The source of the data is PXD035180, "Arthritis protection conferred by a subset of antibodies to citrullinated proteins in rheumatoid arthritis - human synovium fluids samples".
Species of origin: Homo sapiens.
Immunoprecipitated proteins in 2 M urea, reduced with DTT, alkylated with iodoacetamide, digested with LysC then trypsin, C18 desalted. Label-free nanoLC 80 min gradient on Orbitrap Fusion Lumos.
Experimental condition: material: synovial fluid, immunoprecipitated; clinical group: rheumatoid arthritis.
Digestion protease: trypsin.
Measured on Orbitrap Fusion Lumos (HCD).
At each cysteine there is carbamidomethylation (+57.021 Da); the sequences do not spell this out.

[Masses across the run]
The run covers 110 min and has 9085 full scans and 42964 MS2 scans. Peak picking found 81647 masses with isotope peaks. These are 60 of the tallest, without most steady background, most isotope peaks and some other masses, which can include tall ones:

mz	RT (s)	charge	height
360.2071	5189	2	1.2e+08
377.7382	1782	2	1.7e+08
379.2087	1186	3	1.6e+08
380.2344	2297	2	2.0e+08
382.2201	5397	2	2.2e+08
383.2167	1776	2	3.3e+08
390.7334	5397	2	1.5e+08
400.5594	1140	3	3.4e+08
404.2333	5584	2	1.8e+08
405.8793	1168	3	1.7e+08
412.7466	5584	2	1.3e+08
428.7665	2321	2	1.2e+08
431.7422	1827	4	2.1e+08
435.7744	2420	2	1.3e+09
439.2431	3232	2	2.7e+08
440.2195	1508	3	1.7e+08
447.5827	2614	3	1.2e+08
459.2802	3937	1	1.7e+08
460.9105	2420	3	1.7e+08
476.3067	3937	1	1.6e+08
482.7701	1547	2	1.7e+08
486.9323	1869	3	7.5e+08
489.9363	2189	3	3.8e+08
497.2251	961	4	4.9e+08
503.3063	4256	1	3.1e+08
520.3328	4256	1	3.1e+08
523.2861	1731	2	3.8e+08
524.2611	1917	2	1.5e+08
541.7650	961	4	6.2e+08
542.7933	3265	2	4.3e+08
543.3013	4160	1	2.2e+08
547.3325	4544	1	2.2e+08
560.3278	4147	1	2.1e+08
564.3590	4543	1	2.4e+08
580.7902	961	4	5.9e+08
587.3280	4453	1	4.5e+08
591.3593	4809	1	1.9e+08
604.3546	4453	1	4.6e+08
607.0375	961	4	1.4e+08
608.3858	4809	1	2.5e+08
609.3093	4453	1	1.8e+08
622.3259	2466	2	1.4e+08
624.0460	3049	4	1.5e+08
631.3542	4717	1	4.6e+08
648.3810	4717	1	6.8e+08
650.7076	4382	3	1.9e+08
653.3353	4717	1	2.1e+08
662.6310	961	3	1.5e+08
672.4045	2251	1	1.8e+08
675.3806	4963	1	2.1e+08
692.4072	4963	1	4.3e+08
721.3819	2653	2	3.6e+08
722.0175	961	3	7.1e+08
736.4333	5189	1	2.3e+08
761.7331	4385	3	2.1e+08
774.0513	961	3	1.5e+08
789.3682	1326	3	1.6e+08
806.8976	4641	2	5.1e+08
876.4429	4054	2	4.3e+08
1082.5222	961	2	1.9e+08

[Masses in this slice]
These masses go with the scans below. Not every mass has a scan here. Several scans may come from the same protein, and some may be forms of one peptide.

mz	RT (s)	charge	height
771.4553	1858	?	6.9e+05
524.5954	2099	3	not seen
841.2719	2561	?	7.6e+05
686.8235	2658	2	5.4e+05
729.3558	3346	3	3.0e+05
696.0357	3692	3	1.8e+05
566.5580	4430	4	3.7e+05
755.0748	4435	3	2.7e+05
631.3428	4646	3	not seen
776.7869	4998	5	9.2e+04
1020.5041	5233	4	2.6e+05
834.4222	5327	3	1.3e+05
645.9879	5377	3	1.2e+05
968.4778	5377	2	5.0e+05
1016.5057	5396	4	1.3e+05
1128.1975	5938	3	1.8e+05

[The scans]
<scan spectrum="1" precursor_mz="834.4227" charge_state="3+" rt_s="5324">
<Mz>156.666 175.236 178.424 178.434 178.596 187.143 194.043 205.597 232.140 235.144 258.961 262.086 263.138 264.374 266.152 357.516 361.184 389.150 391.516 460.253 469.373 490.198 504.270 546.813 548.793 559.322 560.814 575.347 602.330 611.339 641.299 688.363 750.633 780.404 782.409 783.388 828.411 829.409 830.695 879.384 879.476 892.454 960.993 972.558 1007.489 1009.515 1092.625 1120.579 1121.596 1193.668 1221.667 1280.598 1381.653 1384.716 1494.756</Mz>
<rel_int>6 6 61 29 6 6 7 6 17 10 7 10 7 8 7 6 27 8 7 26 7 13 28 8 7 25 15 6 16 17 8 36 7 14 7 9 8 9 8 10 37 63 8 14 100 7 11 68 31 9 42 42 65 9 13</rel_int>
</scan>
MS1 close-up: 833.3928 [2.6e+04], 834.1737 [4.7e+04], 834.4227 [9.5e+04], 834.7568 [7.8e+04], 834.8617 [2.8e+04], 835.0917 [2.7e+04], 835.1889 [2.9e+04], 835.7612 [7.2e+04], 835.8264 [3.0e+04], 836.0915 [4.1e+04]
Marked peaks:
y9: 1007.49
y10: 1120.58
y12: 1381.65
y8: 892.45
y11: 1280.60
b10: 1221.67
b7: 879.48
y6: 688.36
b8^2: 504.27
y3: 361.18
y4: 460.25
y5: 559.32
y2: 232.14
b10^2: 611.34
b10-18^2: 602.33
b9^2: 560.81
b6: 780.40
internal TCLD: 490.20
a2: 235.14
internal TC: 262.09
a10: 1193.67
internal CLD: 389.15
precursor-18^3: 828.41
b2: 263.14
Top candidate: YVFRDVVQITCLDGFEVVEGR (99%)
Protein: Complement C1s subcomponent (C1S, P09871)

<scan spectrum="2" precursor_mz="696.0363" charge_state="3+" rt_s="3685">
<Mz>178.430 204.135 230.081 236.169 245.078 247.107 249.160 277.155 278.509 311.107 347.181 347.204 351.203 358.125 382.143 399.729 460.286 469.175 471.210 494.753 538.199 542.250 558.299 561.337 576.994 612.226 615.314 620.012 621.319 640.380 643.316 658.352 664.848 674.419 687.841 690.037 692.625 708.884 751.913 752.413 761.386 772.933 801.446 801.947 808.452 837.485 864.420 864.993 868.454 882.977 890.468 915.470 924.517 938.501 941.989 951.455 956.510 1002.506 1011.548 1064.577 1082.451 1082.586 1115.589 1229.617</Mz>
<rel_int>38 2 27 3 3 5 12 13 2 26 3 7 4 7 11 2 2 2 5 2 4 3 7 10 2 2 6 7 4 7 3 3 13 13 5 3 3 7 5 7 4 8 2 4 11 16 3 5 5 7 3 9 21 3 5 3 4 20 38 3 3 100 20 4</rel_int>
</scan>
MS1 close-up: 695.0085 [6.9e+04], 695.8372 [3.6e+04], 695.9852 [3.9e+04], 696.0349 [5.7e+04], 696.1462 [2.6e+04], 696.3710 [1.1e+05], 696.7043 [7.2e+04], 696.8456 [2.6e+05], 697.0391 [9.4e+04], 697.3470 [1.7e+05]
Marked peaks:
y13-17^2: 664.85
y16^2: 808.45
y15^2: 772.93
b3: 358.13
y14^2: 708.88
y18^3: 620.01
b4: 471.21
b17^2: 868.45
b18^2: 941.99
y17^2: 864.99
b15^2: 761.39
y3: 351.20
y19^3: 658.35
b5: 542.25
precursor-18^3: 690.04
y2: 204.14
y17^3: 576.99
Top candidate: [Acetyl]-ADEIAKAQVARPGGDTIFGK (90%)
Protein: Adenosine 5'-monophosphoramidase HINT1 (HINT1, P49773)

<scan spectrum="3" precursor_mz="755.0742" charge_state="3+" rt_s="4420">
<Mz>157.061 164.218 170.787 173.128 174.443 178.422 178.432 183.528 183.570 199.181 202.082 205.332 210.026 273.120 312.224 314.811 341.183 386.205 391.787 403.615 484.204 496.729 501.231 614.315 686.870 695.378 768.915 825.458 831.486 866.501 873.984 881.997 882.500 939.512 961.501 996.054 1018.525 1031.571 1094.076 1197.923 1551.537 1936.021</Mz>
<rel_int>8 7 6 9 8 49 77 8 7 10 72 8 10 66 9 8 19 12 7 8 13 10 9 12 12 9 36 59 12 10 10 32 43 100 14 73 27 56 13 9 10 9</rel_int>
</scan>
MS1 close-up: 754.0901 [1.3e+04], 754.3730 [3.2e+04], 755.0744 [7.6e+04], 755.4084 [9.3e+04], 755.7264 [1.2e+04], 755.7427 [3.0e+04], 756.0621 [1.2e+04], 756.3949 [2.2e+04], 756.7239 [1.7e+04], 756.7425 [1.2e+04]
Marked peaks:
y16^2: 939.51
y17^2: 996.05
b2: 202.08
b3: 273.12
y14^2: 825.46
y18^2: 1031.57
y15^2 13C: 882.50
y13^2: 768.92
y15^2: 882.00
b5-17: 484.20
y12-17^2: 686.87
b4: 386.21
y7: 831.49
b6: 614.32
b5: 501.23
y12^2: 695.38
Top candidate: SNALDIIFQTDLTGQKKGWK (90%)
Protein: Complement C1s subcomponent (C1S, P09871)

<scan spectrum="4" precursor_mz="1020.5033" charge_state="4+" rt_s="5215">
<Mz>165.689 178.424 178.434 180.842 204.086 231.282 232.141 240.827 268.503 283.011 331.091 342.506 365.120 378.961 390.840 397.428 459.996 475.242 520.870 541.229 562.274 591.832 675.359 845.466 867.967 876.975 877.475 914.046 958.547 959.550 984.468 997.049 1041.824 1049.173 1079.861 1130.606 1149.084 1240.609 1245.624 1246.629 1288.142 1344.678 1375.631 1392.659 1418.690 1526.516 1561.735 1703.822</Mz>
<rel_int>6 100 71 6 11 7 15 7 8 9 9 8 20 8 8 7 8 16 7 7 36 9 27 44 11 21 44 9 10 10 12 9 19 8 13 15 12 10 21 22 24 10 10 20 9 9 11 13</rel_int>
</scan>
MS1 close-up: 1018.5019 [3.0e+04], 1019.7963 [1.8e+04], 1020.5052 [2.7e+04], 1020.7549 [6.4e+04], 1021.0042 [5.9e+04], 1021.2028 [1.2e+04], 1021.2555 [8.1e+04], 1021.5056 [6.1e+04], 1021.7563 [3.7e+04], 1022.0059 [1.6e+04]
Marked peaks:
y8: 845.47
y5: 562.27
y6: 675.36
y12 13C: 1246.63
y12: 1245.62
b16^2: 876.98
y13: 1392.66
y4: 475.24
y11: 1130.61
y2: 232.14
b22^2: 1149.08
b16-18^2: 867.97
y9 13C: 959.55
y13-17: 1375.63
y9: 958.55
b11^2: 591.83
Top candidate: LKDPVKM[Oxidation]GPTVSPICLPGTSSDYNLM[Oxidation]DGDLGLISGWGR (90%)
Protein: Complement C1s subcomponent (C1S, P09871)

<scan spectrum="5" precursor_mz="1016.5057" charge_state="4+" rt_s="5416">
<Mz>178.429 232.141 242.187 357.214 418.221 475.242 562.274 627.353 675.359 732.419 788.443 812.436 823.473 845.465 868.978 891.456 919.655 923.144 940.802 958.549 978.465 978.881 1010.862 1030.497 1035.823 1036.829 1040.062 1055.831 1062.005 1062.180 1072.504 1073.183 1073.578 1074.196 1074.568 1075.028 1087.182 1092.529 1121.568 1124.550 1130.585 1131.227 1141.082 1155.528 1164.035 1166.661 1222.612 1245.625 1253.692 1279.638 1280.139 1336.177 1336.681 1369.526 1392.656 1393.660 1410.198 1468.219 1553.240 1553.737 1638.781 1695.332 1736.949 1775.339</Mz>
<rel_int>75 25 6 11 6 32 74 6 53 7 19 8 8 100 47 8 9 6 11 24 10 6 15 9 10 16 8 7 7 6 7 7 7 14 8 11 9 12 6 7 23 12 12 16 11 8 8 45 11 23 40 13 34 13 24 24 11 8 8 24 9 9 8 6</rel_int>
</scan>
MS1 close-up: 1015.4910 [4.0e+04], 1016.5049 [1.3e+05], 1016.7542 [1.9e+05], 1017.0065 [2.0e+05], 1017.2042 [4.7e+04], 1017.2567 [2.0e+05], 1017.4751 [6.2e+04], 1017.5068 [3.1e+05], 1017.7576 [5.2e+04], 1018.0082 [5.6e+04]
Against scan 4, this peptide measures about 15.99 Da lighter. Recurring here: that scan's y2, y4, y5, y6, y8, y9, y12 and y13. Shifted by that mass, divided by the ion's charge: scan 4's b16^2 to 868.98, b22^2 to 1141.08.
Marked peaks:
y8: 845.47
y5: 562.27
y6: 675.36
b16^2: 868.98
y12: 1245.63
b24^2 13C: 1280.14
b25^2 13C: 1336.68
y4: 475.24
y2: 232.14
y9: 958.55
y13 13C: 1393.66
y13: 1392.66
b29^2 13C: 1553.74
b24^2: 1279.64
y7: 788.44
y22-17^2: 1155.53
b25^2: 1336.18
b22^2: 1141.08
b31^3: 1092.53
b12: 1253.69
y22^2: 1164.04
b3: 357.21
b29^3: 1035.82
b11: 1166.66
b21-18^2: 1074.57
b23^2: 1222.61
b20^2: 1040.06
b29^2: 1553.24
b15^2: 812.44
b16: 1736.95
b14^2: 732.42
y10: 1073.58
y3: 418.22
b2: 242.19
b12^2: 627.35
Top candidate: LKDPVKMGPTVSPICLPGTSSDYNLM[Oxidation]DGDLGLISGWGR (99%)
Protein: Complement C1s subcomponent (C1S, P09871)

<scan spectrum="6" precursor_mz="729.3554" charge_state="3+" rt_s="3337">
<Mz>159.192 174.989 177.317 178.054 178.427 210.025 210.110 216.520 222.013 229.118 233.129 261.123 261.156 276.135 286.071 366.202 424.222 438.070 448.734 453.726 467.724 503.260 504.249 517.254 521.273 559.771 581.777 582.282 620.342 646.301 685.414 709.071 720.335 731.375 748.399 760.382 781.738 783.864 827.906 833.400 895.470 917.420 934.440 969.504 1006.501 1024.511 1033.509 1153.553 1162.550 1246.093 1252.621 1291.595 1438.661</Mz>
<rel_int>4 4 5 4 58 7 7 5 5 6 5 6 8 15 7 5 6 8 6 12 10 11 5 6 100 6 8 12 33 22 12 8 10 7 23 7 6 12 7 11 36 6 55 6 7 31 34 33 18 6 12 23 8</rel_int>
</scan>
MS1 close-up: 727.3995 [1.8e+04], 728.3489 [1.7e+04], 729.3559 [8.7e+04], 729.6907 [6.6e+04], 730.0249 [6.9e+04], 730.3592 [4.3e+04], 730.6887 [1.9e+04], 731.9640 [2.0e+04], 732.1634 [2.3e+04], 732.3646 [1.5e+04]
Marked peaks:
y4: 521.27
b9: 934.44
y7: 895.47
b10: 1033.51
y5: 620.34
y9: 1153.55
y8: 1024.51
y6: 748.40
b12: 1291.60
b12^2: 646.30
b11: 1162.55
internal FQ: 276.14
b14^2: 783.86
y10: 1252.62
y4-18: 503.26
b15^2: 833.40
b9^2: 467.72
y2: 261.16
b13: 1438.66
b11^2: 581.78
y17^2: 1006.50
y6-17: 731.38
a3: 261.12
internal VE: 229.12
b10^2: 517.25
b9-17: 917.42
y3: 424.22
y4-17: 504.25
Top candidate: SSNNPHSPIVEEFQVPYNK (99%)
Protein: Complement C1s subcomponent (C1S, P09871)

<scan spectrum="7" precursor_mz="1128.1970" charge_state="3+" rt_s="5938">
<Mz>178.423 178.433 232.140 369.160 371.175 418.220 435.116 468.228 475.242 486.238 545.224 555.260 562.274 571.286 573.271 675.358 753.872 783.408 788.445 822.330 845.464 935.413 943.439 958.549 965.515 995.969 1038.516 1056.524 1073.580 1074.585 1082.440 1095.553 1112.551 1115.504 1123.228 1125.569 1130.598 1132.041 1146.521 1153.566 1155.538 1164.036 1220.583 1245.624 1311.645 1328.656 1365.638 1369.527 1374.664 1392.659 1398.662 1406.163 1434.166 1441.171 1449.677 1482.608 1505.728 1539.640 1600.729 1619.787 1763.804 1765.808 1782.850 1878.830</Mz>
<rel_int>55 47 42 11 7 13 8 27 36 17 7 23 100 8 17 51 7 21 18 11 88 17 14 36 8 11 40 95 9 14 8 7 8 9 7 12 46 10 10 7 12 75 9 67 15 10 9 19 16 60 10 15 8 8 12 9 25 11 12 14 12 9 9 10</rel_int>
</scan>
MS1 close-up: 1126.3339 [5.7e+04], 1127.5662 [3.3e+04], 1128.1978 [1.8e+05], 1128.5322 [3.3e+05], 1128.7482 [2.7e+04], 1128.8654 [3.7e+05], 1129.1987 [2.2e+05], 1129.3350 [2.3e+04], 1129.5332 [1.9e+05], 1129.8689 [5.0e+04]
Against scan 5, the neutral mass is about 680.42 Da lighter. Shared peaks include that scan's y6, y7, y8, y9, y10, y12, y13 and y22^2. Moved by the same mass: scan 5's b11 to 486.24 (b5 here), b12 to 573.27 (b6 here), b16 to 1056.52 (b10 here).
Marked peaks:
y5: 562.27
b10: 1056.52
y8: 845.46
y22^2: 1164.04
y12: 1245.62
y13: 1392.66
y6: 675.36
y11: 1130.60
y2: 232.14
b10-18: 1038.52
y4: 475.24
y9: 958.55
b5-18: 468.23
b6-18: 555.26
b8: 783.41
y7: 788.45
b6: 573.27
b5: 486.24
b13: 1311.65
b9: 943.44
y15: 1619.79
y3: 418.22
b16: 1600.73
b17: 1763.80
b4-18: 369.16
y13-64: 1328.66
y22-64^2: 1132.04
y23^2: 1220.58
y21^2: 1115.50
y10: 1073.58
y16-17: 1765.81
y16: 1782.85
internal M[Oxidation]DGD: 435.12
b11: 1153.57
internal PGTSSD: 545.22
internal PIC: 371.18
Top candidate: MGPTVSPICLPGTSSDYNLM[Oxidation]DGDLGLISGWGR (99%)
Protein: Complement C1s subcomponent (C1S, P09871)

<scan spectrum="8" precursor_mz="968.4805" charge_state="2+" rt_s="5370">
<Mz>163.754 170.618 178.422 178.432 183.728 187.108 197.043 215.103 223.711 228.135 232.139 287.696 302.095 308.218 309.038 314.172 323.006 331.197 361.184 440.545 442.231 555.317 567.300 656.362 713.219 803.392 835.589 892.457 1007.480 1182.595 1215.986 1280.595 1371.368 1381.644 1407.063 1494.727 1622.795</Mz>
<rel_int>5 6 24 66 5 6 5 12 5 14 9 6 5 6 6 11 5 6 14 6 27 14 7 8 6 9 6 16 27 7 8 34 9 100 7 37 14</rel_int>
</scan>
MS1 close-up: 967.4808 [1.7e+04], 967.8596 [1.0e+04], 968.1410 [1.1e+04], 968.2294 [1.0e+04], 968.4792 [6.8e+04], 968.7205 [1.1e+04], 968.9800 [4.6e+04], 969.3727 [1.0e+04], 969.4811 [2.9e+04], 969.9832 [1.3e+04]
Against scan 1, the neutral mass is about 565.30 Da lighter. The peaks in common include that scan's y2, y3, y8, y9, y11 and y12. Moved by the same mass: scan 1's b6 to 215.10 (b2 here), b7 to 314.17 (b3 here), b10 to 656.36 (b6 here).
Marked peaks:
y12: 1381.64
y13: 1494.73
y11: 1280.60
b4: 442.23
y9: 1007.48
y8: 892.46
y3: 361.18
internal VQ: 228.14
y14: 1622.80
b5: 555.32
b2: 215.10
b3: 314.17
y2: 232.14
y14-17^2: 803.39
b6: 656.36
a2: 187.11
Top candidate: DVVQITCLDGFEVVEGR (99%)
Protein: Complement C1s subcomponent (C1S, P09871)

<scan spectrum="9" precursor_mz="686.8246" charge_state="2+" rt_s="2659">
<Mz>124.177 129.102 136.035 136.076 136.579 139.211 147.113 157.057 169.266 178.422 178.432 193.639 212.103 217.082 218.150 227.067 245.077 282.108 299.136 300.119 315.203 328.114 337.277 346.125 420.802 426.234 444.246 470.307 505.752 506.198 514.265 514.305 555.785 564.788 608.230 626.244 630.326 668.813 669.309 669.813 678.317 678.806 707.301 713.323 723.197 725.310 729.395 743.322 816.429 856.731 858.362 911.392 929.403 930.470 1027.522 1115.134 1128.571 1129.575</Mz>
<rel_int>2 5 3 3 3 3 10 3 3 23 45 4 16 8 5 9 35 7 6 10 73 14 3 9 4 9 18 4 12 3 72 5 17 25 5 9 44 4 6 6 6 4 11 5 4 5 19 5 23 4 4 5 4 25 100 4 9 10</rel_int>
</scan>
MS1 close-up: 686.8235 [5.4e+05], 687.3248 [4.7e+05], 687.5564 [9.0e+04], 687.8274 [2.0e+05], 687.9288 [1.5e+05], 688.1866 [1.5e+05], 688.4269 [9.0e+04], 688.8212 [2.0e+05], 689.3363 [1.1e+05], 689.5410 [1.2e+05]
Marked peaks:
y9: 1027.52
y3: 315.20
y9^2: 514.27
y5: 630.33
b2: 245.08
y10^2: 564.79
y8: 930.47
y7: 816.43
y6: 729.40
y4: 444.25
y10-18^2: 555.79
internal PN: 212.10
b3-18: 328.11
y9-17^2: 505.75
y1: 147.11
y10 13C: 1129.58
y10: 1128.57
b3: 346.13
y4-18: 426.23
b2-18: 227.07
b6-18: 626.24
a2: 217.08
precursor-17^2: 678.32
internal PNS: 299.14
b7: 743.32
b7-18: 725.31
y1-18: 129.10
y2: 218.15
b8-18: 911.39
internal PNSVWE: 713.32
b8: 929.40
Top candidate: EDTPNSVWEPAK (99%)
Protein: Complement C1s subcomponent (C1S, P09871)

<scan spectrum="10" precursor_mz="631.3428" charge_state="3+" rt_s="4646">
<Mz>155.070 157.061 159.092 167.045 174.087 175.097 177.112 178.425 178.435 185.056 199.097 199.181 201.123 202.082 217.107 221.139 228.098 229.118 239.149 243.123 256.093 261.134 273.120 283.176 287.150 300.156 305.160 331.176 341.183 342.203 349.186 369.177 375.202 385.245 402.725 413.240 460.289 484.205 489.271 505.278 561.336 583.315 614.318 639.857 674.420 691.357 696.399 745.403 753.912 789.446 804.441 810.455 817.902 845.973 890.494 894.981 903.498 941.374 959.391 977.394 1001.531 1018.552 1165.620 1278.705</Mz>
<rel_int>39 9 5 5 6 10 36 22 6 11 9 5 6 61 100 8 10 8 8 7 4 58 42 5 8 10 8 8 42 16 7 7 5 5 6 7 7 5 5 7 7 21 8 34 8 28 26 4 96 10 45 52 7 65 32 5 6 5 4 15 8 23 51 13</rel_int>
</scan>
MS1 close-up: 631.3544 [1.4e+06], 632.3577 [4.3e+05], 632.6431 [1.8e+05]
Relative to scan 3, the neutral mass is about 371.19 Da lighter. Recurring here: that scan's b2, b3 and b6. Shifted by that mass, divided by the ion's charge: that scan's y7 to 460.29 (y4 here), y13^2 to 583.32 (y10^2 here), y14^2 to 639.86 (y11^2 here), y15^2 to 696.40 (y12^2 here), y16^2 to 753.91 (y13^2 here).
Marked peaks:
y13^2: 753.91
y15^2: 845.97
b2: 202.08
y14^2: 810.46
y10: 1165.62
b3: 273.12
y11^2: 639.86
y8: 890.49
y12^2: 696.40
y9: 1018.55
y10^2: 583.32
internal LDI: 342.20
y11: 1278.71
b2-17: 185.06
internal ALD: 300.16
y7: 789.45
y6: 674.42
y9-17: 1001.53
internal LD: 229.12
b6: 614.32
internal ALDI: 413.24
y5: 561.34
b4-17: 369.18
y4: 460.29
internal LD-28: 201.12
a2: 174.09
internal DIIF: 489.27
b5-17: 484.21
y13-17^2: 745.40
b3-17: 256.09
Top candidate: SNALDIIFQTDLTGQKK (99%)
Protein: Complement C1s subcomponent (C1S, P09871)

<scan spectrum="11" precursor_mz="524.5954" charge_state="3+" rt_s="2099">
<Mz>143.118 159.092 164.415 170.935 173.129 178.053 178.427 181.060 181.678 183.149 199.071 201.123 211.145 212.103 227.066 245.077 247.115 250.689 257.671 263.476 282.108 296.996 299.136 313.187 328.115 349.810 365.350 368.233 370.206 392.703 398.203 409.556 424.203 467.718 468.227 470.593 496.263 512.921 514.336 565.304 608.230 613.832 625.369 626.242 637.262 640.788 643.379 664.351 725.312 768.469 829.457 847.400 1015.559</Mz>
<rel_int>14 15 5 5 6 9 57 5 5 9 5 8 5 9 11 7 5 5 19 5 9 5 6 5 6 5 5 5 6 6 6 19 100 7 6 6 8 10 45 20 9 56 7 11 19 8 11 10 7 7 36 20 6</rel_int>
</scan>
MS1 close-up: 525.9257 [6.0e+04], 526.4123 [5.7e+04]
Compared with scan 9, this peptide measures about 199.13 Da heavier. Recurring here: scan 9's b2. Shifted by that mass, divided by the ion's charge: that scan's y3 to 514.34 (y5 here), y4 to 643.38 (y6 here), y5 to 829.46 (y7 here), y7 to 1015.56 (y9 here), y9^2 to 613.83 (y11^2 here).
Marked peaks:
y11^2: 613.83
y5: 514.34
y7: 829.46
y10^2: 565.30
y5^2: 257.67
y11^3: 409.56
immonium W: 159.09
b2-18: 227.07
y6: 643.38
b6-18: 626.24
y12^2: 664.35
internal PN: 212.10
y2-17: 201.12
y6-18: 625.37
b7-18: 725.31
b2: 245.08
b3-18: 328.12
internal PNS: 299.14
y9: 1015.56
internal PNSV: 398.20
y6-18^2: 313.19
Top candidate: EDTPNSVWEPAKAK (99%)
Protein: Complement C1s subcomponent (C1S, P09871)

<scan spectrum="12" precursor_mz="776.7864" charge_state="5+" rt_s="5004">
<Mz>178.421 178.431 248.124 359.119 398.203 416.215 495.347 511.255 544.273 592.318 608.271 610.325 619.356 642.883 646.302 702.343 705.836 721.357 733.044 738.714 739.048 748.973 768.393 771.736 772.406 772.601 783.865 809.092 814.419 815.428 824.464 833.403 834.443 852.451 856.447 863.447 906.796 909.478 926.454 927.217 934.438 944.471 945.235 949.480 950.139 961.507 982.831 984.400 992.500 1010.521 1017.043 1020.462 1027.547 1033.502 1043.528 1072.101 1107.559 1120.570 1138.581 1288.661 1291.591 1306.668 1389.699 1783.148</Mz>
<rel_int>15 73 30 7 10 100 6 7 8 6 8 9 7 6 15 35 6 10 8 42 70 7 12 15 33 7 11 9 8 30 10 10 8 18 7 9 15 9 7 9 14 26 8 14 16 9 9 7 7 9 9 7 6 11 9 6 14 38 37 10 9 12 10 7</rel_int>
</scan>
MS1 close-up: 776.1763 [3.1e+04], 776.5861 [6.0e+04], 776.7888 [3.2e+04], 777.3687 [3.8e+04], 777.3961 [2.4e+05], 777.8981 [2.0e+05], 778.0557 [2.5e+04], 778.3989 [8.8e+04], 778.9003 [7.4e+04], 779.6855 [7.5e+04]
Marked peaks:
y18^3 13C: 739.05
y18^3: 738.71
b12^2: 646.30
y19^3: 771.74
y23^3: 949.48
b9: 934.44
y18^2: 1107.56
b10: 1033.50
b14^2: 783.87
b15^2: 833.40
b12: 1291.59
y21^3: 863.45
y20^3: 814.42
y14^2: 856.45
b18^2: 1020.46
Top candidate: SSNNPHSPIVEEFQVPYNKLQVIFKSDFSNEER picked at isotope +1 (70%); or none of these (30%)
Protein: Complement C1s subcomponent (C1S, P09871), if the peptide is right

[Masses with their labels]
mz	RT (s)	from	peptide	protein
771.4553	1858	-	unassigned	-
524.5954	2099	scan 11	EDTPNSVWEPAKAK	C1S
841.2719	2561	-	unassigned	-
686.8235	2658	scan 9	EDTPNSVWEPAK	C1S
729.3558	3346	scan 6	SSNNPHSPIVEEFQVPYNK	C1S
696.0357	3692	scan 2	[Acetyl]-ADEIAKAQVARPGGDTIFGK	HINT1
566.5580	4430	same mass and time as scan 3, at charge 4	SNALDIIFQTDLTGQKKGWK	C1S
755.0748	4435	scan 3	SNALDIIFQTDLTGQKKGWK	C1S
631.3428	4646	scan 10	SNALDIIFQTDLTGQKK	C1S
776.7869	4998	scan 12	SSNNPHSPIVEEFQVPYNKLQVIFKSDFSNEER picked at isotope +1 (uncertain)	C1S, if the peptide is right
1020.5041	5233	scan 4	LKDPVKM[Oxidation]GPTVSPICLPGTSSDYNLM[Oxidation]DGDLGLISGWGR	C1S
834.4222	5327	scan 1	YVFRDVVQITCLDGFEVVEGR	C1S
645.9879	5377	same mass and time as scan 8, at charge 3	DVVQITCLDGFEVVEGR	C1S
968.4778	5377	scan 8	DVVQITCLDGFEVVEGR	C1S
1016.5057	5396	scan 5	LKDPVKMGPTVSPICLPGTSSDYNLM[Oxidation]DGDLGLISGWGR	C1S
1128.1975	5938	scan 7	MGPTVSPICLPGTSSDYNLM[Oxidation]DGDLGLISGWGR	C1S

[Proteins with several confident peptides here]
- Scans 1, 3, 4, 5, 6, 7, 8, 9, 10 and 11: 9 peptides of Complement C1s subcomponent (C1S, P09871). These scans cover residues 87-105, 265-284, 297-331 and 535-572 of its 688 residues. Scan 12 may belong here too.